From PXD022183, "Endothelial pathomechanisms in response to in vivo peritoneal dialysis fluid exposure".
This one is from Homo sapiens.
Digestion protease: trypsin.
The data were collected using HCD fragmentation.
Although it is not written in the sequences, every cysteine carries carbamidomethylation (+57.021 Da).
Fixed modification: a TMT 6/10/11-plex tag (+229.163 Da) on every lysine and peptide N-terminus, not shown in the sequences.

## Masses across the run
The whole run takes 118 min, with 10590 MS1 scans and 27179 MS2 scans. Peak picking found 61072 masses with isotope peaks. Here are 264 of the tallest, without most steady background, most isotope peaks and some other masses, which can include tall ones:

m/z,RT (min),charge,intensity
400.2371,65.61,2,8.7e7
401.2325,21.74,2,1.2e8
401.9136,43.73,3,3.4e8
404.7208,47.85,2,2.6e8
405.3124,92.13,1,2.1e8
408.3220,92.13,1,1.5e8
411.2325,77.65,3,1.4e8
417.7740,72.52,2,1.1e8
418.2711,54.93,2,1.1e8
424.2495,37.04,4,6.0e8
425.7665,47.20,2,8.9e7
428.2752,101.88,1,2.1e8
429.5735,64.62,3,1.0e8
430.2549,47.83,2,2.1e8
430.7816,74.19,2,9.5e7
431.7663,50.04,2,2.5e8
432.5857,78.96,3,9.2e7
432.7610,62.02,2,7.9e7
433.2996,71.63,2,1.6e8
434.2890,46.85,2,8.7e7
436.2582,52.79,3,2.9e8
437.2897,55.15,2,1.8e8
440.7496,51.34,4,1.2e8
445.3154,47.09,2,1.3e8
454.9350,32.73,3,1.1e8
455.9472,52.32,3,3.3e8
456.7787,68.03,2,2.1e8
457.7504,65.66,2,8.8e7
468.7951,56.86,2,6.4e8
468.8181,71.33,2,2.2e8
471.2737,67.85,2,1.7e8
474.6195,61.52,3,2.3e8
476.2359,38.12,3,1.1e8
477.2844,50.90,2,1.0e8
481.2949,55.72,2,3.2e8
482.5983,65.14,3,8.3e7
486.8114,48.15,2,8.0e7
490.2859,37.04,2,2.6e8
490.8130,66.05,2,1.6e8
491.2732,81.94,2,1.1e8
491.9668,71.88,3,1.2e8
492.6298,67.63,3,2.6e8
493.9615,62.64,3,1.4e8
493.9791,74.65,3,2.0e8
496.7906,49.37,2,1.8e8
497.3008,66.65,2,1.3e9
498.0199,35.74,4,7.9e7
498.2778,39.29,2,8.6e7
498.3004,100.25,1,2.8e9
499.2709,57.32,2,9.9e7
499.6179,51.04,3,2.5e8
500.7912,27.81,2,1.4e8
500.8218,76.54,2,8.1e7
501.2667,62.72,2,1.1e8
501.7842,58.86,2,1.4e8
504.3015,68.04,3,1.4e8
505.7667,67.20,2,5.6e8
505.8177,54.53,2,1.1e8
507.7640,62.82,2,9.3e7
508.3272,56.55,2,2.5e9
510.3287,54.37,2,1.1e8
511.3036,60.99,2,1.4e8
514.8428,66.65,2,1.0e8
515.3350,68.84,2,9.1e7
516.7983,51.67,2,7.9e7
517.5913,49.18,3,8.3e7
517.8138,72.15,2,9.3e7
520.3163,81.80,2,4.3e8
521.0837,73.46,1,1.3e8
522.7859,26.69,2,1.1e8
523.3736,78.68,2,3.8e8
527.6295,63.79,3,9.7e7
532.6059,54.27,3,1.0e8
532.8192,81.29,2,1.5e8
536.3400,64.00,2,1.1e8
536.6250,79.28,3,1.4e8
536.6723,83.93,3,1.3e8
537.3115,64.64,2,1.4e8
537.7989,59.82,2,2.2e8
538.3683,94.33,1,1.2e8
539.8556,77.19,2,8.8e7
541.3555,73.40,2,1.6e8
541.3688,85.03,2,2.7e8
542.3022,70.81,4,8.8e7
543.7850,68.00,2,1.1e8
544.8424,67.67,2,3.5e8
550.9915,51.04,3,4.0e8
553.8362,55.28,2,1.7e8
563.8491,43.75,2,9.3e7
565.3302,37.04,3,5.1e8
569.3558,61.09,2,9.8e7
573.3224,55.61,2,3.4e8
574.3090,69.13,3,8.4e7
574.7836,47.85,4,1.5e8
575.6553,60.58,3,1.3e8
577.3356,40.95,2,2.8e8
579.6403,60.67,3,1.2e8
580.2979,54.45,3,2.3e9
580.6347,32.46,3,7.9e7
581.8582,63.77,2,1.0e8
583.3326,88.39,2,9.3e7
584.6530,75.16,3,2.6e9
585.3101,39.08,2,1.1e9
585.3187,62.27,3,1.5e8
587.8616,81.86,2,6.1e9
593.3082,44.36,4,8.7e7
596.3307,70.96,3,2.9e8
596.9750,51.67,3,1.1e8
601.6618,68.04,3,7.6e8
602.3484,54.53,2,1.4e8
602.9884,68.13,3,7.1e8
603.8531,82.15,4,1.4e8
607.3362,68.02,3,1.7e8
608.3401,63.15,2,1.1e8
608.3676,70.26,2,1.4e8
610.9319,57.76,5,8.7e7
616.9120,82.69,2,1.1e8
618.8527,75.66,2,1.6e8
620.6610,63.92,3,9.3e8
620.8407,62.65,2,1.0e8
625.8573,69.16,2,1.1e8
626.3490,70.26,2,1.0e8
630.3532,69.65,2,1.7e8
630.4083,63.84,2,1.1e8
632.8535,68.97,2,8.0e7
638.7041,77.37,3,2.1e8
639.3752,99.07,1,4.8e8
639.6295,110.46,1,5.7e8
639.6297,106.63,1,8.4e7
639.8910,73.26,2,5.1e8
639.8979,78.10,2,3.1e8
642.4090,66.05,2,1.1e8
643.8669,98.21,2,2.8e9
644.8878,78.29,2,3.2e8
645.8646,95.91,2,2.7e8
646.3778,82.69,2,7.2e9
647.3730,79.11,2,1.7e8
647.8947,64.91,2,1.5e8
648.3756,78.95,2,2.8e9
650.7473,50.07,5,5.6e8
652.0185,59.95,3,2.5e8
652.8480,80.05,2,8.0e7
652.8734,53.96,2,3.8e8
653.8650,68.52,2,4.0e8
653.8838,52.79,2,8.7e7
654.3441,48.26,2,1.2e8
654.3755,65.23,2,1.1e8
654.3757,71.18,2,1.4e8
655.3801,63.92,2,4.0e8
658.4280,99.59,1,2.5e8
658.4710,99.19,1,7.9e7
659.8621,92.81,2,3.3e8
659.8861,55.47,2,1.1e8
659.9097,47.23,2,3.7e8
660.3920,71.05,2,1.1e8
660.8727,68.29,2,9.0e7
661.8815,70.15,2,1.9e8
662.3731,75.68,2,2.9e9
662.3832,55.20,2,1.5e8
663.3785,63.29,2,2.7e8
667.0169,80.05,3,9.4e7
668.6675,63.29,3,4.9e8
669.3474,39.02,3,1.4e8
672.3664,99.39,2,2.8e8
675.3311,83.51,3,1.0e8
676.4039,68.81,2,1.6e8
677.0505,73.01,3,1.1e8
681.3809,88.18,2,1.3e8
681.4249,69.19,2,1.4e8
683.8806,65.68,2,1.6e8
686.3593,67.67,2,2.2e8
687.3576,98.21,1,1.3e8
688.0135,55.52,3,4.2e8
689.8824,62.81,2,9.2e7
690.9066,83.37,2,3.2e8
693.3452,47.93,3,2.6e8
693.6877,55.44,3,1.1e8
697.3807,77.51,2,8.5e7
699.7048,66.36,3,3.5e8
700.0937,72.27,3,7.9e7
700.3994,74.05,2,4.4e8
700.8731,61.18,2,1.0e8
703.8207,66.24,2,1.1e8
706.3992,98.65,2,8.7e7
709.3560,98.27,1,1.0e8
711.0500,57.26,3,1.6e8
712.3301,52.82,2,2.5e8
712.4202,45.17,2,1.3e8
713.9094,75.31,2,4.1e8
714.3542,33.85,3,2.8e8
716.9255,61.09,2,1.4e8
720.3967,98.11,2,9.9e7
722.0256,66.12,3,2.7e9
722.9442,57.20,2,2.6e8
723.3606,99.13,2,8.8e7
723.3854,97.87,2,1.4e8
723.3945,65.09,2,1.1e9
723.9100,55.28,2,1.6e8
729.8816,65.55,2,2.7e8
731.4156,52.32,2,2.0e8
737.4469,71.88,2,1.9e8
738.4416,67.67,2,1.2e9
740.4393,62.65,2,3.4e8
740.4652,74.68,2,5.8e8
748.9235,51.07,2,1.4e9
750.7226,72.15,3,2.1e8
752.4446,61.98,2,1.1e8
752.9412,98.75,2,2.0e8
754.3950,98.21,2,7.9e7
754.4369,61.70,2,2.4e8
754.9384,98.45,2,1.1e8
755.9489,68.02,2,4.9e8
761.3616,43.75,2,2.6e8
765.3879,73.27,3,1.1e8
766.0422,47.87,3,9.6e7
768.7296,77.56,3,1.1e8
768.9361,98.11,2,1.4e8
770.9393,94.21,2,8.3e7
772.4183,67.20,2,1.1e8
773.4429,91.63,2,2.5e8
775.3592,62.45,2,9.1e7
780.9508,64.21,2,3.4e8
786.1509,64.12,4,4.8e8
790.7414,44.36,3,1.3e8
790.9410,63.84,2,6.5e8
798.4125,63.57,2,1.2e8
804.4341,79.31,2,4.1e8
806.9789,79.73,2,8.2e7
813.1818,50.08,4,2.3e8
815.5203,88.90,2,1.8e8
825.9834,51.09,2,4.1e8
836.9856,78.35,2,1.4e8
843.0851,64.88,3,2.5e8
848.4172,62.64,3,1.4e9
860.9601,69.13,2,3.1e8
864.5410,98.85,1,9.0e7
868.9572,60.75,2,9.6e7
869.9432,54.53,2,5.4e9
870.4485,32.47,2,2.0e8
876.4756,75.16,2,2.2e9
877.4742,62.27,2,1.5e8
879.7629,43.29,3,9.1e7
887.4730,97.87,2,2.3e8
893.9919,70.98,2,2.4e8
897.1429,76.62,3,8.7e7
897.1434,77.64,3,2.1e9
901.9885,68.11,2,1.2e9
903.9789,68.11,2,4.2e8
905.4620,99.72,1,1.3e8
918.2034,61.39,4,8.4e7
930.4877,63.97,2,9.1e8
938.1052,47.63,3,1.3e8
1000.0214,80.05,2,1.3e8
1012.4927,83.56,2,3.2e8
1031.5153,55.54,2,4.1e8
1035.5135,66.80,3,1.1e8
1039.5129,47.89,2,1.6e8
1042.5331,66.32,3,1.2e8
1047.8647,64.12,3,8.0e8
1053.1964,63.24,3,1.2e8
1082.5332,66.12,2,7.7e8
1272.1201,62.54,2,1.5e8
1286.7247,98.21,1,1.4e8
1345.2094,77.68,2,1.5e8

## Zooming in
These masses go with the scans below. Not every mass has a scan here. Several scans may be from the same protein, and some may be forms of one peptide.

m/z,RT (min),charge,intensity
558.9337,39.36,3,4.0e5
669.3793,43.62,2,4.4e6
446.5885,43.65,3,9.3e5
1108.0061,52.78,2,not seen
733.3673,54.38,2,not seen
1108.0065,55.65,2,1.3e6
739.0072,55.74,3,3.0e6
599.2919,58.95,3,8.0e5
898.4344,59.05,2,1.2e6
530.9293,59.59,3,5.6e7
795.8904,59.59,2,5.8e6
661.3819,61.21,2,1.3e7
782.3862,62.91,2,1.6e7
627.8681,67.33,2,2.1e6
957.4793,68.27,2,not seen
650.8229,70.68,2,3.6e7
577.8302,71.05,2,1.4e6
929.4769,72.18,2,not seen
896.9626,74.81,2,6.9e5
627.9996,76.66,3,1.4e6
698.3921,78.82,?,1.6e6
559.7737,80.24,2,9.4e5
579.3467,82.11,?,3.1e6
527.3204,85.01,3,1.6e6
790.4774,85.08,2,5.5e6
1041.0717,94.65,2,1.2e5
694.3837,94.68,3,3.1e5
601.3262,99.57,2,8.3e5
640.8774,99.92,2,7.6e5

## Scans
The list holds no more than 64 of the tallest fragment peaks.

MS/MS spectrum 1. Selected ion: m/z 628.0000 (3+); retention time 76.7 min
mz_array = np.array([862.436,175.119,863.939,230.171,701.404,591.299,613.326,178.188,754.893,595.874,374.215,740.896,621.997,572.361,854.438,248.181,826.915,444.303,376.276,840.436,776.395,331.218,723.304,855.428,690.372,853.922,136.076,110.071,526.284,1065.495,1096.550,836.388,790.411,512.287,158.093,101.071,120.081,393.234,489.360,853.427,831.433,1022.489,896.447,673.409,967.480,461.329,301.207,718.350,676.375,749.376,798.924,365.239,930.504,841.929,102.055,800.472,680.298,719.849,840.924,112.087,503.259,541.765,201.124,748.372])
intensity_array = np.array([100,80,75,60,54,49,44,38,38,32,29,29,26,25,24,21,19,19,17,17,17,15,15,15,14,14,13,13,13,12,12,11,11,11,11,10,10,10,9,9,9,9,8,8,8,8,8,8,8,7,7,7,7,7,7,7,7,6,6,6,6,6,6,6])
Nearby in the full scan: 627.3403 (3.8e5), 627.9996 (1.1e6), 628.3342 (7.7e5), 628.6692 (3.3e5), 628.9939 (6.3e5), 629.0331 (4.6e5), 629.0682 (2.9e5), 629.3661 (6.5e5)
Plausible peptides: none found

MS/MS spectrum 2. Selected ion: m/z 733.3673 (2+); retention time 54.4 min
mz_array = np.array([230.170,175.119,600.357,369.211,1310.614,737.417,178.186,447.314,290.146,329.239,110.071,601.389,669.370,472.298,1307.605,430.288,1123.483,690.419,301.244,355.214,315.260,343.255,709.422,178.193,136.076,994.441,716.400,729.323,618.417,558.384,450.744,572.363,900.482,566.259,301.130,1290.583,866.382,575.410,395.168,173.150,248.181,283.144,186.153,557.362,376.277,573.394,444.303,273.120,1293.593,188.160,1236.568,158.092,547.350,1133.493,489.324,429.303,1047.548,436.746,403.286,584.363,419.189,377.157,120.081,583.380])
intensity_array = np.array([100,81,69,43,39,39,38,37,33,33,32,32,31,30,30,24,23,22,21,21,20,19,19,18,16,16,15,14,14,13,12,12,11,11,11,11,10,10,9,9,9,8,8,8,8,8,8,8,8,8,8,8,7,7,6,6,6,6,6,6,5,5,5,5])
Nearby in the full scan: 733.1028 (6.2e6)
Plausible peptides: {"IEQHYFEDR": "99%"}
Fragment matches:
110.071,imm. H
120.081,imm. F
136.076,imm. Y
158.092,y1-NH3
175.119,y1
230.170,intact tag
273.120,y2-NH3
290.146,y2
301.130,HY internal
315.260,a1
343.255,b1
369.211,b4 2+
377.157,EQH-H2O internal
395.168,EQH internal
419.189,y3
444.303,a2
450.744,b5 2+
472.298,b2
566.259,y4
572.363,a3
600.357,b3
709.422,a4
729.323,y5
737.417,b4
866.382,y6
900.482,b5
994.441,y7
1047.548,b6
1123.483,y8

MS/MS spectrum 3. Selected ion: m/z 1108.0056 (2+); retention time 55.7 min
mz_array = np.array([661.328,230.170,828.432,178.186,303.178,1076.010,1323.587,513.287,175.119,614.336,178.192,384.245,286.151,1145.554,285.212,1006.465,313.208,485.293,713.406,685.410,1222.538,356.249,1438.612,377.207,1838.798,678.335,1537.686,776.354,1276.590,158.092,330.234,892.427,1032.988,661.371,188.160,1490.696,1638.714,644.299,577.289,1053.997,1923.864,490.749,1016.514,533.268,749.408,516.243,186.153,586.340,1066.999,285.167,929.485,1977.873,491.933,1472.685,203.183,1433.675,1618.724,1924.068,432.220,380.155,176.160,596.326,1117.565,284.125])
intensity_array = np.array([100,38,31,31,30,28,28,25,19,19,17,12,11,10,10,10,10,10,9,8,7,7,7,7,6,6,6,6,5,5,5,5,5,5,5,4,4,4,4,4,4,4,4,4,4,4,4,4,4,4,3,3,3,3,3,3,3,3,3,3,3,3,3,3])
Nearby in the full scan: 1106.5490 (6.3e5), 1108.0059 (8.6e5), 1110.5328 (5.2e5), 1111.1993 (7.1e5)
Plausible peptides: {"M[+15.9949]AETVDTSEMVN[+0.9840]GATEQR": "99%"}
Fragment matches:
158.092,y1-NH3
175.119,y1
230.170,intact tag
285.167,y2-H2O
286.151,y2-NH3
303.178,y2
377.207,b1
384.245,b2-CH4SO
432.220,y3
513.287,b3-CH4SO
516.243,y4-NH3
533.268,y4
577.289,b3
614.336,b4-CH4SO
644.299,y6-NH3
661.328,y6
678.335,b4
713.406,b5-CH4SO
776.354,y7
828.432,b6-CH4SO
892.427,b6
929.485,b7-CH4SO
1006.465,y9
1016.514,b8-CH4SO
1076.010,precursor-CH4SO 2+
1145.554,b9-CH4SO
1222.538,y11
1276.590,b10-CH4SO
1323.587,y12
1438.612,y13
1490.696,b12-CH4SO
1537.686,y14
1638.714,y15
1838.798,y17

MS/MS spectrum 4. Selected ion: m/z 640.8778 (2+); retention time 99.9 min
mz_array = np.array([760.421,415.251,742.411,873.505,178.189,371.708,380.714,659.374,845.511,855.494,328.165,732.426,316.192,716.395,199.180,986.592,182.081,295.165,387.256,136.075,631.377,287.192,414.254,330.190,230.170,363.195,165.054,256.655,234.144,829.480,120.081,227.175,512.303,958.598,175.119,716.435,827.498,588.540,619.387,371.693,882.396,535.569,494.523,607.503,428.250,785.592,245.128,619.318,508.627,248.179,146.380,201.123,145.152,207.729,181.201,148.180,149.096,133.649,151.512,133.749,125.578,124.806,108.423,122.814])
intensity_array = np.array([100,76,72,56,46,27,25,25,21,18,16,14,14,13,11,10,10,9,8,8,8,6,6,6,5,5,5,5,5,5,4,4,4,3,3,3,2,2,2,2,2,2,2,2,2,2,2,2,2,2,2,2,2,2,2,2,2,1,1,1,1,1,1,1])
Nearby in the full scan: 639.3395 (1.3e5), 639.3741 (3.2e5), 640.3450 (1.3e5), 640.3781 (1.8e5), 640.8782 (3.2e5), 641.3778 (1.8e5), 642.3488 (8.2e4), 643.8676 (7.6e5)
Plausible peptides: {"GQPFTIILY": "99%"}
Fragment matches:
120.081,imm. F
136.075,imm. Y
182.081,y1
199.180,II-CO internal
227.175,II internal
230.170,intact tag
245.128,PF internal
287.192,b1
295.165,y2
387.256,a2
415.251,b2
512.303,b3
631.377,a4
659.374,b4
732.426,a5
742.411,b5-H2O
760.421,b5
845.511,a6
855.494,b6-H2O
873.505,b6
958.598,a7
986.592,b7

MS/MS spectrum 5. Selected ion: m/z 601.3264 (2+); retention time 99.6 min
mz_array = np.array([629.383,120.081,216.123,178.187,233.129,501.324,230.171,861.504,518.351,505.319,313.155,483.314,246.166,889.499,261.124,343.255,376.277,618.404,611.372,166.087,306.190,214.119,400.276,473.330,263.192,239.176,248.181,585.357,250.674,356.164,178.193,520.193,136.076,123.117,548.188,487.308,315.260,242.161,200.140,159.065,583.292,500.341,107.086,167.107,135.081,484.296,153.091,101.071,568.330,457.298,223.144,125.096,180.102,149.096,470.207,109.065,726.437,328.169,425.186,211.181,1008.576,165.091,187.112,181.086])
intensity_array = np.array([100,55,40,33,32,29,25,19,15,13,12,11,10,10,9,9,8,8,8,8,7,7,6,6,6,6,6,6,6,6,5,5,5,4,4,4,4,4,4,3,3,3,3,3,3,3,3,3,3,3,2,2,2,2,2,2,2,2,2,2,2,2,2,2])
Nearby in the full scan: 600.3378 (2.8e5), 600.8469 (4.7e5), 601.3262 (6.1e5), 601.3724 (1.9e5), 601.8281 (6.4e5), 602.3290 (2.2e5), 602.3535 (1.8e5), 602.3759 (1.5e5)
Plausible peptides: {"LGTQPYFF": "99%"}
Fragment matches:
101.071,imm. Q
120.081,imm. F
136.076,imm. Y
166.087,y1
230.171,intact tag
233.129,PY-CO internal
261.124,PY internal
313.155,y2
315.260,a1
343.255,b1
400.276,b2
473.330,a3
483.314,b3-H2O
501.324,b3
611.372,b4-H2O
629.383,b4
726.437,b5
861.504,a6
889.499,b6

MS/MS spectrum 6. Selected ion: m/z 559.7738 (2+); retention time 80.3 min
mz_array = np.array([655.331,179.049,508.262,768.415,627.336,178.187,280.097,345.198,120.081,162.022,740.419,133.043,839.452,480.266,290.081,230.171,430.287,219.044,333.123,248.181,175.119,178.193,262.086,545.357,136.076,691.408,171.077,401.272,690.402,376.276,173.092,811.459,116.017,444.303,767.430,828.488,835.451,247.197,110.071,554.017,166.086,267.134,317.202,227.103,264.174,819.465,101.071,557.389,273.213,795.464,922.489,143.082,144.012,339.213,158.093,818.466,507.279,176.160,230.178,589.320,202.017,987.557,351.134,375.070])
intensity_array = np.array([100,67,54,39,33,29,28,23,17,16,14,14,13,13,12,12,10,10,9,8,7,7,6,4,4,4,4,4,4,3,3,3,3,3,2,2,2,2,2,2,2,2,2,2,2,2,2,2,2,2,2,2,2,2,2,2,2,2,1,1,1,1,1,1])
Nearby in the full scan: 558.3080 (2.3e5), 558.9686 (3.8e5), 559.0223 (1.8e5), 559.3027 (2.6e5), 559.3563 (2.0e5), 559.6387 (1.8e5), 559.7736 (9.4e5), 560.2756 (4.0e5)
Plausible peptides: {"DYFIATC": "99%"}
Fragment matches:
120.081,imm. F
133.043,imm. C(cam)
136.076,imm. Y
173.092,AT internal
179.049,y1
230.171,intact tag
262.086,y2-H2O
280.097,y2
317.202,a1
333.123,y3-H2O
345.198,b1
351.134,y3
480.266,a2
508.262,b2
627.336,a3
655.331,b3
740.419,a4
768.415,b4
811.459,a5
839.452,b5
922.489,b6-H2O

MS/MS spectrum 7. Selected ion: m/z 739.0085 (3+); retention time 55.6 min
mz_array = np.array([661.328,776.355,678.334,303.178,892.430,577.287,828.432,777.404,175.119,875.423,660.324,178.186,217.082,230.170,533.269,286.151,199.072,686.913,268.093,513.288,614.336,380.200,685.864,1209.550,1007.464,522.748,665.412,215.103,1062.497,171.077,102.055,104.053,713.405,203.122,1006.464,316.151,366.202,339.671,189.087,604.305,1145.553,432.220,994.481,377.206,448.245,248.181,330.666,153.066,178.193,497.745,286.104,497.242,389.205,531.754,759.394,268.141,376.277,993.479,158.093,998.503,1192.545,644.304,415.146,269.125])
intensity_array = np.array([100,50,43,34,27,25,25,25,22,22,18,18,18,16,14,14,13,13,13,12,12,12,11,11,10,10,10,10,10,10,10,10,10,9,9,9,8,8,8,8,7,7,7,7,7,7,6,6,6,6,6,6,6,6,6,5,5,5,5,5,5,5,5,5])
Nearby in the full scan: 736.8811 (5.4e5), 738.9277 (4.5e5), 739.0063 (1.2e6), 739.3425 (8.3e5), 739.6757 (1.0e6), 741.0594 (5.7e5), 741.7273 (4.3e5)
The same neutral mass as scan 3, in a different charge state and at about the same time. Shared peaks include scan 3's b6, y1, y2, y3, y4, y6, y7 and y9.
Plausible peptides: {"M[+15.9949]AETVDTSEMVN[+0.9840]GATEQR": "99%"}
Fragment matches:
102.055,imm. E
104.053,imm. M
158.093,y1-NH3
171.077,TS-H2O internal
175.119,y1
189.087,TS internal
199.072,DT-H2O internal
215.103,VD internal
217.082,DT internal
230.170,intact tag
286.151,y2-NH3
303.178,y2
316.151,TVD internal
377.206,b1
432.220,y3
448.245,b2
513.288,b3-CH4SO
533.269,y4
577.287,b3
604.305,y5
614.336,b4-CH4SO
644.304,y6-NH3
660.324,b4-H2O
661.328,y6
678.334,b4
713.405,b5-CH4SO
759.394,b5-H2O
776.355,y7
777.404,b5
828.432,b6-CH4SO
875.423,y8
892.430,b6
993.479,b7
1006.464,y9
1007.464,y9 isotope
1062.497,b8-H2O
1145.553,b9-CH4SO
1209.550,b9

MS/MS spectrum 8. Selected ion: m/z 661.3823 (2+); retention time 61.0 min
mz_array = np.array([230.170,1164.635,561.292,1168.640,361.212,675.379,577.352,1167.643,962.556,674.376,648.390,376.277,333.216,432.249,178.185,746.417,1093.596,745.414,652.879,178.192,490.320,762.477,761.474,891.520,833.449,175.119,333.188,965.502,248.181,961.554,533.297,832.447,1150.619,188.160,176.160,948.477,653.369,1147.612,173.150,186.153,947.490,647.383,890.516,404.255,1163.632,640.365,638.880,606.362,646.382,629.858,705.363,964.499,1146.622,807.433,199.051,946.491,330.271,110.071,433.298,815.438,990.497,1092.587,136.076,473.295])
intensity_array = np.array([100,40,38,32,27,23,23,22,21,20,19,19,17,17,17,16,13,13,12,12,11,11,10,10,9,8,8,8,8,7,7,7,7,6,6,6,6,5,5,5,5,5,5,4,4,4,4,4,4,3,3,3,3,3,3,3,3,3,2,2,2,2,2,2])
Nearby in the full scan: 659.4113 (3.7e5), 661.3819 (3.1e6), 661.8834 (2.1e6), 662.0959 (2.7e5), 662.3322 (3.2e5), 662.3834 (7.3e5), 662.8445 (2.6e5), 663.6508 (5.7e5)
Plausible peptides: {"MAELASNK": "99%"}
Fragment matches:
230.170,intact tag
333.216,a1
361.212,b1
376.277,y1
404.255,a2
432.249,b2
473.295,y2-NH3
490.320,y2
533.297,a3
561.292,b3
577.352,y3
646.382,a4
648.390,y4
674.376,b4
745.414,b5
761.474,y5
832.447,b6
890.516,y6
946.491,b7
961.554,y7

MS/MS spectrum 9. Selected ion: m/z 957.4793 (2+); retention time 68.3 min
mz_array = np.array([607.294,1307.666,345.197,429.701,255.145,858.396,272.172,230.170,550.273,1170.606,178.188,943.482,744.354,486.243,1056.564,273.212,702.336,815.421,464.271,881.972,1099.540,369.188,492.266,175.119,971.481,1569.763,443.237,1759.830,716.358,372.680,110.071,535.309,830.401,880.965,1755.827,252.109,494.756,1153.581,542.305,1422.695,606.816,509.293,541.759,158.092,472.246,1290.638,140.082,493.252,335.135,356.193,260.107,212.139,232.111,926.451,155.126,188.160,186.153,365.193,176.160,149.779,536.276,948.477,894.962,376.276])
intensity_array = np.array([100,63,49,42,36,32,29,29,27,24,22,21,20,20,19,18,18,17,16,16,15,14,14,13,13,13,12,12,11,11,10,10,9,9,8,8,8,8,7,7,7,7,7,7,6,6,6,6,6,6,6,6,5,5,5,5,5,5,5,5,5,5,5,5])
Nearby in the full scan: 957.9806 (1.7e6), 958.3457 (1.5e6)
Plausible peptides: {"DFDHNLQLCVGNPR": "99%"}
Fragment matches:
110.071,imm. H
158.092,y1-NH3
175.119,y1
230.170,intact tag
232.111,CV-CO internal
252.109,HN internal
255.145,y2-NH3
260.107,CV internal
272.172,y2
345.197,b1
356.193,NLQ internal
365.193,HNL internal
369.188,y3-NH3
443.237,y4
464.271,a2
472.246,y8 2+
492.266,b2
493.252,HNLQ internal
541.759,b7-NH3 2+
542.305,y5
550.273,b7 2+
606.816,b8 2+
607.294,b3
702.336,y6
716.358,a4
744.354,b4
815.421,y7
830.401,a5
858.396,b5
926.451,y8-NH3
943.482,y8
948.477,precursor-H2O 2+
971.481,b6
1056.564,y9
1099.540,b7
1153.581,y10-NH3
1170.606,y10
1290.638,y11-NH3
1307.666,y11
1422.695,y12
1569.763,y13

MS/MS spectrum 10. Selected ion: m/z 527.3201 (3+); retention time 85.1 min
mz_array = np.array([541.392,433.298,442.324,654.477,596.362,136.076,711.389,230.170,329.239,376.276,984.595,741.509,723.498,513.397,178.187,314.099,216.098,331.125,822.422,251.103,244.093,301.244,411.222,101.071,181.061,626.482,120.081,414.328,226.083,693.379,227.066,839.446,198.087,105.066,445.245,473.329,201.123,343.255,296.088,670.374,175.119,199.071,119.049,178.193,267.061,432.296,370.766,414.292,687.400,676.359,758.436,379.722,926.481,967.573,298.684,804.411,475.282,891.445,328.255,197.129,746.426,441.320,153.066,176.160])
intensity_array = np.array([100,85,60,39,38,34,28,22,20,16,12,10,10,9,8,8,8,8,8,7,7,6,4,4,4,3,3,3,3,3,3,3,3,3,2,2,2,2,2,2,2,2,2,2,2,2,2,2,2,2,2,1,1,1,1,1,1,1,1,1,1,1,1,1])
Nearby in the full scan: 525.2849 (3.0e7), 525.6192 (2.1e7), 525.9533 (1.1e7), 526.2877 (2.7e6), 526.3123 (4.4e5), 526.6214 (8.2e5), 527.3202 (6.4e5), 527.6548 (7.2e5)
Plausible peptides: {"VLVLSQDYGK": "99%"}
Fragment matches:
101.071,imm. Q
136.076,imm. Y
198.087,SQ-H2O internal
201.123,LS internal
216.098,SQ internal
230.170,intact tag
244.093,QD internal
298.684,y3 2+
301.244,a1
329.239,b1
331.125,SQD internal
376.276,y1
411.222,y5-H2O 2+
414.328,a2
433.298,y2
442.324,b2
513.397,a3
541.392,b3
596.362,y3
626.482,a4
654.477,b4
693.379,y4-H2O
711.389,y4
723.498,b5-H2O
741.509,b5
822.422,y5-NH3
839.446,y5
926.481,y6
967.573,b7-NH3
984.595,b7

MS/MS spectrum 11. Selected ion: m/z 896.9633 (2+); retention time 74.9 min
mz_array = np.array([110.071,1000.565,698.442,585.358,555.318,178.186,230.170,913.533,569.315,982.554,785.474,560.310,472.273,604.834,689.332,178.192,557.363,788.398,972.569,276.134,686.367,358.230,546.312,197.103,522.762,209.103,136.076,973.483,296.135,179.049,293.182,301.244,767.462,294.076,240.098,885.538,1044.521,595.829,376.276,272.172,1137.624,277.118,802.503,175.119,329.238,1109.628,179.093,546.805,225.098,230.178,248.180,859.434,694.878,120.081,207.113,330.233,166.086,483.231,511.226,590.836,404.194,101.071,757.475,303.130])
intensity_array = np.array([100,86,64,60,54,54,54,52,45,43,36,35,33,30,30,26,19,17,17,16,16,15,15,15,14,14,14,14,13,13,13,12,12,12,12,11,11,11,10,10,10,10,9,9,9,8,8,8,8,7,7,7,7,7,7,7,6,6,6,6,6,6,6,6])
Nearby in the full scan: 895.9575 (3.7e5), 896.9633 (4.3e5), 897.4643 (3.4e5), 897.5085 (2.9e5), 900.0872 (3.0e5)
Plausible peptides: {"QNLLSQSHAYQQF": "99%"}
Fragment matches:
101.071,imm. Q
110.071,imm. H
120.081,imm. F
136.076,imm. Y
166.086,y1
197.103,SH-CO internal
209.103,HA internal
225.098,SH internal
230.170,intact tag
276.134,y2-H2O
277.118,y2-NH3
296.135,SHA internal
303.130,SQS internal
330.233,a1
358.230,b1
404.194,y3-H2O
472.273,b2
557.363,a3
560.310,b8-H2O 2+
569.315,b8 2+
585.358,b3
595.829,b9-H2O 2+
604.834,b9 2+
686.367,b10 2+
698.442,b4
757.475,a5
767.462,b5-H2O
785.474,b5
885.538,a6
913.533,b6
972.569,a7
982.554,b7-H2O
1000.565,b7
1109.628,a8
1137.624,b8

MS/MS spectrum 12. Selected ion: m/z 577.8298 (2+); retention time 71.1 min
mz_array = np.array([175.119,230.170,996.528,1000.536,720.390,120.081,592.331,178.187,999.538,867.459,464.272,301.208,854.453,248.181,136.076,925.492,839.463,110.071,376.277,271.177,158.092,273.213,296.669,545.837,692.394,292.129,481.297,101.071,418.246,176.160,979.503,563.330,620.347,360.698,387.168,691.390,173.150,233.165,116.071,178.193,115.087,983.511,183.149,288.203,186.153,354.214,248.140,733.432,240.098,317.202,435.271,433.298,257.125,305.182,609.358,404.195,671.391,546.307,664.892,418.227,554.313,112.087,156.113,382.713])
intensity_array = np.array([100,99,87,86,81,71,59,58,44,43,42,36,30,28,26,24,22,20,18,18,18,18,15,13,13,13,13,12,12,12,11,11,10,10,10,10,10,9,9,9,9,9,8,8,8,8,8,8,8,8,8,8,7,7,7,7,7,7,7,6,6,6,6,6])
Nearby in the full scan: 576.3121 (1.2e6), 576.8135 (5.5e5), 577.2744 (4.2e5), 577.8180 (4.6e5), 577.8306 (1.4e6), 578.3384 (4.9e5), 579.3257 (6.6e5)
Plausible peptides: {"AYQQFLR": "99%"}
Fragment matches:
101.071,imm. Q
112.087,imm. R-NH3
120.081,imm. F
136.076,imm. Y
158.092,y1-NH3
175.119,y1
230.170,intact tag
257.125,QQ internal
271.177,y2-NH3
273.213,a1
288.203,y2
292.129,YQ internal
301.208,b1
404.195,QQF internal
418.246,y3-NH3
435.271,y3
464.272,b2
546.307,y4-NH3
563.330,y4
592.331,b3
691.390,y5
692.394,a4
720.390,b4
839.463,a5
854.453,y6
867.459,b5

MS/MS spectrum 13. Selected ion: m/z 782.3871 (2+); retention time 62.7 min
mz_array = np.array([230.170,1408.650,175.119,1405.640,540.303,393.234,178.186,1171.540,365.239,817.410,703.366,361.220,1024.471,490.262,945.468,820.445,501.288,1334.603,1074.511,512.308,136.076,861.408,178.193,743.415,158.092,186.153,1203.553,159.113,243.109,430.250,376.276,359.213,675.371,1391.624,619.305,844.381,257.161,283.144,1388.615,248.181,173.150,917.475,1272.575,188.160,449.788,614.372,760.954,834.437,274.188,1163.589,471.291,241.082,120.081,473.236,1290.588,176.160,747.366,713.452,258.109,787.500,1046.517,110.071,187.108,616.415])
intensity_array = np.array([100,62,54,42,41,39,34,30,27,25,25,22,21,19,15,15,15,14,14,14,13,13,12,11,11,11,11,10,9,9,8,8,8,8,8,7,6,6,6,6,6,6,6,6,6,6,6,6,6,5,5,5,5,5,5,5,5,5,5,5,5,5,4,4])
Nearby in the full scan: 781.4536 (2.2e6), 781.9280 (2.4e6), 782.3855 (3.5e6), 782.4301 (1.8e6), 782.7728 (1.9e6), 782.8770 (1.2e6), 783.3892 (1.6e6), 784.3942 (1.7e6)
Plausible peptides: {"YFYNQEESVR": "99%"}
Fragment matches:
120.081,imm. F
136.076,imm. Y
158.092,y1-NH3
159.113,SV-CO internal
175.119,y1
187.108,SV internal
230.170,intact tag
243.109,NQ internal
257.161,y2-NH3
258.109,QE internal
274.188,y2
361.220,y3
365.239,a1
393.234,b1
473.236,y4-NH3
490.262,y4
512.308,a2
540.303,b2
619.305,y5
675.371,a3
703.366,b3
747.366,y6
817.410,b4
844.381,y7-NH3
861.408,y7
917.475,a5
945.468,b5
1024.471,y8
1046.517,a6
1074.511,b6
1171.540,y9
1203.553,b7
1272.575,b8-H2O
1290.588,b8

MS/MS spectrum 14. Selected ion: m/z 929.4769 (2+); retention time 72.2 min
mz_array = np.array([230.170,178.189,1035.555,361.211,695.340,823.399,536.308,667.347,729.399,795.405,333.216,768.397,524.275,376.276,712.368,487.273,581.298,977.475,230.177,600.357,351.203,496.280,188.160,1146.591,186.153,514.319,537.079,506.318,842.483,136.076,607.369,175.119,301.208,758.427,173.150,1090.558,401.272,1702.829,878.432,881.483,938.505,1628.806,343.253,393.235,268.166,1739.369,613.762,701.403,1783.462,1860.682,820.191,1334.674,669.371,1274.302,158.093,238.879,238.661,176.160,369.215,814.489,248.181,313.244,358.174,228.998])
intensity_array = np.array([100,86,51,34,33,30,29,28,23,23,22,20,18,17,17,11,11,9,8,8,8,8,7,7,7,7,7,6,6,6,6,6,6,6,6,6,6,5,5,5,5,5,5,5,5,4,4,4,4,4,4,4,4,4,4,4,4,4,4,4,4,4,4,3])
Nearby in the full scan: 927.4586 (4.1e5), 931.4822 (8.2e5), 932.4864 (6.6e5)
Plausible peptides: {"MYGNQPGLTMCK": "99%"}
Fragment matches:
136.076,imm. Y
230.170,intact tag
268.166,PGL internal
333.216,a1
361.211,b1
369.215,PGLT internal
376.276,y1
496.280,a2
524.275,b2
536.308,y2
581.298,b3
667.347,y3
695.340,b4
768.397,y4
795.405,a5
823.399,b5
881.483,y5
938.505,y6
977.475,b7
1035.555,y7
1090.558,b8
1146.591,y8-NH3
1334.674,y10

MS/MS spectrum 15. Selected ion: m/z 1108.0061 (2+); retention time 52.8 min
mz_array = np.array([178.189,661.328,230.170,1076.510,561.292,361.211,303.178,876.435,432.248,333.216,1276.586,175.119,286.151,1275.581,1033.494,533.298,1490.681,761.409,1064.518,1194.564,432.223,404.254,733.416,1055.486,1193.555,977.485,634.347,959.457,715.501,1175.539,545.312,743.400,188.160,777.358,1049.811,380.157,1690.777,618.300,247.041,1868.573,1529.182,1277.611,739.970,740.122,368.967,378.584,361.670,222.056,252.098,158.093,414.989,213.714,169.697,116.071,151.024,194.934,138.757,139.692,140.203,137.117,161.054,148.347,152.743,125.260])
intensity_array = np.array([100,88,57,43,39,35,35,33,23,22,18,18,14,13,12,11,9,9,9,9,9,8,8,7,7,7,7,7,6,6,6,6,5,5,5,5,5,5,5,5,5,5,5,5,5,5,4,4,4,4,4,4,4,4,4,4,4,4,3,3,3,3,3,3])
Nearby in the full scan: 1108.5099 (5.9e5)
Same precursor as scan 3, but 3 min earlier. A modification may sit on another residue here, which would move the fragments between the two sites. Recurring here: scan 3's y1, y2, y3 and y6.
Plausible peptides: {"MAETVDTSEM[+15.9949]VN[+0.9840]GATEQR": "90%"}
Fragment matches:
158.093,y1-NH3
175.119,y1
230.170,intact tag
286.151,y2-NH3
303.178,y2
333.216,a1
361.211,b1
404.254,a2
432.223,y3
432.248,b2
533.298,a3
561.292,b3
661.328,y6
733.416,a5
743.400,b5-H2O
761.409,b5
876.435,b6
977.485,b7
1064.518,b8
1175.539,b9-H2O
1193.555,b9
1194.564,b9 isotope
1275.581,y12-CH4SO
1276.586,y12-CH4SO isotope
1490.681,b12-CH4SO

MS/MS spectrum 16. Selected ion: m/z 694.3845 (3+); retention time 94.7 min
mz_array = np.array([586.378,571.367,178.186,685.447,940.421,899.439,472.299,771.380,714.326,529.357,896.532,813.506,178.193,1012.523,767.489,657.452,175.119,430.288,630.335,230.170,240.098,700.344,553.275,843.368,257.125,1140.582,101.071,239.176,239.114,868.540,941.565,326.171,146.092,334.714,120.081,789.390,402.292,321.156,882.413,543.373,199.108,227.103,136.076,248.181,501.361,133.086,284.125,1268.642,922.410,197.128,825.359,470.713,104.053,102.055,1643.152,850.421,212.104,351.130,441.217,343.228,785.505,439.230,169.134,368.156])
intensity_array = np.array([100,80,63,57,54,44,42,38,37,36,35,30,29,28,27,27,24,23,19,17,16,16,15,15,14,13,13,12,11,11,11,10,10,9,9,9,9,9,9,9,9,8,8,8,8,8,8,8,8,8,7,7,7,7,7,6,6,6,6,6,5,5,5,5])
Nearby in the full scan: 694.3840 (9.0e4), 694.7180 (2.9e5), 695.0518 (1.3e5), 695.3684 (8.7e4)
Plausible peptides: {"SLVGVQQQLQAFNTYR": "99%"}
Fragment matches:
101.071,imm. Q
120.081,imm. F
136.076,imm. Y
175.119,y1
230.170,intact tag
257.125,QQ internal
321.156,y2-NH3
402.292,a2
430.288,b2
439.230,y3
441.217,y7-H2O 2+
501.361,a3
529.357,b3
553.275,y4
586.378,b4
657.452,a5
685.447,b5
700.344,y5
771.380,y6
813.506,b6
882.413,y7-NH3
899.439,y7
941.565,b7
1012.523,y8
1140.582,y9
1268.642,y10

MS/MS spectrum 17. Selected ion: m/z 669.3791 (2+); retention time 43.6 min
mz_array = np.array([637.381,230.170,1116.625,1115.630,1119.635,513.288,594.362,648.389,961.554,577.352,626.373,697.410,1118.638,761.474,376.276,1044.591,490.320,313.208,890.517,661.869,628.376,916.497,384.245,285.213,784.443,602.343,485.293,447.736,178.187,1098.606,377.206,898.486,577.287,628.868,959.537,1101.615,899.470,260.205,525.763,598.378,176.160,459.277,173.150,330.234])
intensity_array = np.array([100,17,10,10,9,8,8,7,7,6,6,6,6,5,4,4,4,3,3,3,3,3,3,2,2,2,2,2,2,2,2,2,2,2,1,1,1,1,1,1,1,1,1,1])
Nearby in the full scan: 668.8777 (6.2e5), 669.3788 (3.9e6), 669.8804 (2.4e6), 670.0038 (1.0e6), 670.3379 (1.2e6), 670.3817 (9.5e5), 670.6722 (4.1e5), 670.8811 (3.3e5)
Against scan 8, the neutral mass is about 15.99 Da heavier. The peaks in common include scan 8's y1, y2, y3, y4, y5, y6 and y7. Moved by the same mass: that scan's b1 to 377.206, b3 to 577.287.
Plausible peptides: {"M[+15.9949]AELASNK": "90%"}
Fragment matches:
230.170,intact tag
376.276,y1
377.206,b1
384.245,b2-CH4SO
490.320,y2
513.288,b3-CH4SO
577.287,b3
577.352,y3
626.373,b4-CH4SO
637.381,precursor-CH4SO 2+
648.389,y4
697.410,b5-CH4SO
761.474,y5
784.443,b6-CH4SO
890.517,y6
898.486,b7-CH4SO
961.554,y7

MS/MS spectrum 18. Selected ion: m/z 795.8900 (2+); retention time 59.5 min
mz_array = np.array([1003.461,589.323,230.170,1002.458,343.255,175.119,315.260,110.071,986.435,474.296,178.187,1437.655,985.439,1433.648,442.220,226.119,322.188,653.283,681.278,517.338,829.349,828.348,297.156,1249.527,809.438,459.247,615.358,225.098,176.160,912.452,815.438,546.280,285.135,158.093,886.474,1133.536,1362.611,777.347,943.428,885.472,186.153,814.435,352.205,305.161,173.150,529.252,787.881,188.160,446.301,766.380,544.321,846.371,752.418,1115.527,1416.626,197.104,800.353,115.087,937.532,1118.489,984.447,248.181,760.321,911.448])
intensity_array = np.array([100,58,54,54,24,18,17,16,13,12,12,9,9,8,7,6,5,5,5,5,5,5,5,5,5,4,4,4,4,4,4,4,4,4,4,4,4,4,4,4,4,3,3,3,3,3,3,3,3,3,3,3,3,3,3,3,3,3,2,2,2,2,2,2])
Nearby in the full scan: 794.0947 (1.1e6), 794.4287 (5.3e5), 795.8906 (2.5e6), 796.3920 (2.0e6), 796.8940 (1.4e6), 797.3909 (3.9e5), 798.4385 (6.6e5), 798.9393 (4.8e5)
Plausible peptides: {"LMDPQACSHFR": "99%"}
Fragment matches:
110.071,imm. H
158.093,y1-NH3
175.119,y1
197.104,SH-CO internal
225.098,SH internal
226.119,PQ internal
230.170,intact tag
285.135,HF internal
297.156,PQA internal
305.161,y2-NH3
315.260,a1
322.188,y2
343.255,b1
442.220,y3-NH3
446.301,a2
459.247,y3
474.296,b2
529.252,y4-NH3
546.280,y4
589.323,b3
681.278,PQACSH internal
760.321,y6-NH3
777.347,y6
814.435,b5
885.472,b6
886.474,b6 isotope
984.447,y8-H2O
985.439,y8-NH3
1002.458,y8

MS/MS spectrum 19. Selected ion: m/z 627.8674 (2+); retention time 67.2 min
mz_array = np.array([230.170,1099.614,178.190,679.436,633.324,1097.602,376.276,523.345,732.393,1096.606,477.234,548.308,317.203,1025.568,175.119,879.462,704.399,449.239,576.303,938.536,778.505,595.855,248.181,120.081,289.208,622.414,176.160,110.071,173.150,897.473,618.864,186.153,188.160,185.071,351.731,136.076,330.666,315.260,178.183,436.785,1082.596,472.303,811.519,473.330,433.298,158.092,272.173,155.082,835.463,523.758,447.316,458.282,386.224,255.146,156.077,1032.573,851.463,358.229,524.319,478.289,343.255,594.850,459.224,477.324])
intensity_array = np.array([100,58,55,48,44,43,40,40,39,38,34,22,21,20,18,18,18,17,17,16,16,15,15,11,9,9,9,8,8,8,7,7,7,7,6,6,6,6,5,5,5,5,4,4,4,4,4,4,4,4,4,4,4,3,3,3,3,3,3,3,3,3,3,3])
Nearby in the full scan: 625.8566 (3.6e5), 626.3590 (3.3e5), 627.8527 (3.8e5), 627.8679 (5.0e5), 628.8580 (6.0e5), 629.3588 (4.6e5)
Plausible peptides: {"SCVGVFK": "99%"}
Fragment matches:
120.081,imm. F
230.170,intact tag
289.208,a1
317.203,b1
376.276,y1
449.239,a2
459.224,b2-H2O
477.234,b2
523.345,y2
548.308,a3
576.303,b3
618.864,precursor-H2O 2+
622.414,y3
633.324,b4
679.436,y4
704.399,a5
732.393,b5
778.505,y5
851.463,a6
879.462,b6
938.536,y6

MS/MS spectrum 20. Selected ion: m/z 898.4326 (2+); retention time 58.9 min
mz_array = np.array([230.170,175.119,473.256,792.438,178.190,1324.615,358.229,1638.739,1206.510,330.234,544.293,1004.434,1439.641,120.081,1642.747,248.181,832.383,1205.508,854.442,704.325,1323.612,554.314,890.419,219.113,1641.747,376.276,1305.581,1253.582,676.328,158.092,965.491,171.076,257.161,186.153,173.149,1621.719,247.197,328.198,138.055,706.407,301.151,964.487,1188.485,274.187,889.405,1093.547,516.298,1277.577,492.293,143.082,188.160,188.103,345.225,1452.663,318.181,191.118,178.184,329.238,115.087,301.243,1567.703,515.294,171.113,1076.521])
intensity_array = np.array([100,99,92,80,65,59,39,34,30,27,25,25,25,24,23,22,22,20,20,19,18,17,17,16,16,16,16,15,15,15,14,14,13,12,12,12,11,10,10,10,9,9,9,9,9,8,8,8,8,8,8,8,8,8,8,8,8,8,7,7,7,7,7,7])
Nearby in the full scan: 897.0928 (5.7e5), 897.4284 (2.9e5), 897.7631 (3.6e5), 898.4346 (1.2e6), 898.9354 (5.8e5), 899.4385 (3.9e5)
Plausible peptides: {"QDACQGDSGGVFAVR": "99%"}
Fragment matches:
120.081,imm. F
158.092,y1-NH3
171.113,AV internal
175.119,y1
191.118,FA-CO internal
219.113,FA internal
230.170,intact tag
257.161,y2-NH3
274.187,y2
301.151,SGGV internal
318.181,VFA internal
328.198,y3-NH3
330.234,a1
345.225,y3
358.229,b1
473.256,b2
492.293,y4
516.298,a3
544.293,b3
676.328,a4
704.325,b4
792.438,y8
832.383,b5
889.405,b6
964.487,y10
1004.434,b7
1188.485,b10-NH3
1205.508,b10
1323.612,y13

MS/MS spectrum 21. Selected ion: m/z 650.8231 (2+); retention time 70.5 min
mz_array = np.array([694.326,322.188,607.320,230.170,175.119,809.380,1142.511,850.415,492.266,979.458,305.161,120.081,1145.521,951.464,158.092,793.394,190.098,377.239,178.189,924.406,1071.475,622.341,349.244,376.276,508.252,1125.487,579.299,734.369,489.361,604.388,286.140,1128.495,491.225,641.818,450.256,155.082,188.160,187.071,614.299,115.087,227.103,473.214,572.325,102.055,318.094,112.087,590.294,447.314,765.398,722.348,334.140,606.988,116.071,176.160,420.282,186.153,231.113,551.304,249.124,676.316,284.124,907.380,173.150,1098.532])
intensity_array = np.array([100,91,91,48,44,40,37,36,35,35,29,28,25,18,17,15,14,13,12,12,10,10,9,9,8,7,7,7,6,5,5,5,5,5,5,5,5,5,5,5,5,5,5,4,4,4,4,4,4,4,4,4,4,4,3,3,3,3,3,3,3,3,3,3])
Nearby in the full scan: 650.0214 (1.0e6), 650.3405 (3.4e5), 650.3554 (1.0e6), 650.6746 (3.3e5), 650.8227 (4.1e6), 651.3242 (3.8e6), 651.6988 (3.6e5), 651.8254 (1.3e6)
Plausible peptides: {"FDSDVGEFR": "99%"}
Fragment matches:
102.055,imm. E
112.087,imm. R-NH3
120.081,imm. F
158.092,y1-NH3
175.119,y1
187.071,GE internal
230.170,intact tag
286.140,VGE internal
305.161,y2-NH3
318.094,DSD internal
322.188,y2
334.140,GEF internal
349.244,a1
377.239,b1
491.225,y4-NH3
492.266,b2
508.252,y4
551.304,a3
579.299,b3
590.294,y5-NH3
607.320,y5
641.818,precursor-H2O 2+
676.316,b4-H2O
694.326,b4
722.348,y6
765.398,a5
793.394,b5
809.380,y7
850.415,b6
907.380,y8-NH3
924.406,y8
951.464,a7
979.458,b7

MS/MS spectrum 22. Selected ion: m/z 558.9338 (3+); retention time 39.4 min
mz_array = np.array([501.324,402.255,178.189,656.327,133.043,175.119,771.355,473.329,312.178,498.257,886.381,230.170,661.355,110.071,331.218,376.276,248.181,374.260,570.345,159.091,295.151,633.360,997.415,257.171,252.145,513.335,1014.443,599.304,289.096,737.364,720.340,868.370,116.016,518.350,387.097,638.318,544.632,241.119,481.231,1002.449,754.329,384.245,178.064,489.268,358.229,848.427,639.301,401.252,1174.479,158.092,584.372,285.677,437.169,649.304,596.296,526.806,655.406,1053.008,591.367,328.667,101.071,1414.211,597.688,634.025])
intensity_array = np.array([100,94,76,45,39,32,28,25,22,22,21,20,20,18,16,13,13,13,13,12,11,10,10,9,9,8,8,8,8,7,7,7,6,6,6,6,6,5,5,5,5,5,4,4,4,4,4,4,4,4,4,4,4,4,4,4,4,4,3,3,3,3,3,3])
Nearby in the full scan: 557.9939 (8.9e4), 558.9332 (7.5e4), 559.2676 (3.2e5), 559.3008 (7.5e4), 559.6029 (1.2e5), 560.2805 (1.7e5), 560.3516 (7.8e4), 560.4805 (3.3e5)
Plausible peptides: {"TAVCQDDGTWHR": "99%"}
Fragment matches:
101.071,imm. Q
110.071,imm. H
133.043,imm. C(cam)
158.092,y1-NH3
159.091,imm. W
175.119,y1
230.170,intact tag
241.119,y3-NH3 2+
289.096,CQ internal
295.151,y2-NH3
312.178,y2
328.667,y5 2+
331.218,b1
374.260,a2
384.245,b2-H2O
402.255,b2
473.329,a3
481.231,y3-NH3
498.257,y3
501.324,b3
599.304,y4
633.360,a4
638.318,y5-H2O
639.301,y5-NH3
656.327,y5
661.355,b4
754.329,y6-NH3
771.355,y6
868.370,y7-H2O
886.381,y7
997.415,y8-NH3
1002.449,b7-NH3
1014.443,y8
1174.479,y9

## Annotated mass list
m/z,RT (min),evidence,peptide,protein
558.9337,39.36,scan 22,TAVCQDDGTWHR,C1R
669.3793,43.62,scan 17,M[+15.9949]AELASNK,SPTBN1
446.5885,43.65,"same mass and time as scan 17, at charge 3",M[+15.9949]AELASNK,SPTBN1
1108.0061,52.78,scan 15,MAETVDTSEM[+15.9949]VN[+0.9840]GATEQR,SPTBN1
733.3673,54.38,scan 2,IEQHYFEDR,MTX2
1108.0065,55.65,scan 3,M[+15.9949]AETVDTSEMVN[+0.9840]GATEQR,SPTBN1
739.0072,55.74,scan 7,M[+15.9949]AETVDTSEMVN[+0.9840]GATEQR,SPTBN1
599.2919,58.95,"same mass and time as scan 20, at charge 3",QDACQGDSGGVFAVR,C1R
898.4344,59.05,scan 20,QDACQGDSGGVFAVR,C1R
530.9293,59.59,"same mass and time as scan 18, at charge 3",LMDPQACSHFR,CMA1
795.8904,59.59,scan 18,LMDPQACSHFR,CMA1
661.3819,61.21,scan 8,MAELASNK,SPTBN1
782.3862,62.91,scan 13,YFYNQEESVR,HLA-DRB1
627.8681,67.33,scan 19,SCVGVFK,HSPA5
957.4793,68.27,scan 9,DFDHNLQLCVGNPR,CMA1
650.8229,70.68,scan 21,FDSDVGEFR,HLA-DRB1 (or a close relative)
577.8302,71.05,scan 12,AYQQFLR,SPTBN1
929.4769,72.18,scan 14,MYGNQPGLTMCK,CP
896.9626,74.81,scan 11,QNLLSQSHAYQQF,SPTBN1
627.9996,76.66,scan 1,not assigned,-
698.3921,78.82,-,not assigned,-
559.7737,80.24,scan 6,DYFIATC,C1R
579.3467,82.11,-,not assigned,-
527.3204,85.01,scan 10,VLVLSQDYGK,SPTBN1
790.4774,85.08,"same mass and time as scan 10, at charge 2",VLVLSQDYGK,SPTBN1
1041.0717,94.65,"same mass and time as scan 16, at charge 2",SLVGVQQQLQAFNTYR,SPTBN1
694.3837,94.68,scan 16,SLVGVQQQLQAFNTYR,SPTBN1
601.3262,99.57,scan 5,LGTQPYFF,MTX2
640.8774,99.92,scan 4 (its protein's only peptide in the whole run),GQPFTIILY,EPB42 (rests on one peptide)

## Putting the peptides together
- Scans 2 and 5: 2 peptides of Metaxin-2 (MTX2, O75431). These scans cover residues 197-204 and 249-257 of its 263 residues.
- Scans 3, 7, 8, 10, 11, 12, 15, 16 and 17: 6 peptides of Spectrin beta chain, non-erythrocytic 1 (SPTBN1, Q01082). These scans cover residues 333-348, 549-558, 1162-1176, 1320-1327 and 2141-2158 of its 2364 residues.
- Scans 6, 20 and 22: 3 peptides of Complement C1r subcomponent (C1R, P00736). These scans cover residues 332-338, 355-366 and 647-661 of its 705 residues.
- Scans 9 and 18: 2 peptides of Chymase (CMA1, P23946). These scans cover residues 169-193 of its 247 residues.
- Scans 13 and 21: 2 peptides of HLA class II histocompatibility antigen, DRB1 beta chain (HLA-DRB1, P01911). These scans cover residues 59-77 of its 266 residues. 1 of the peptides could also come from a close relative.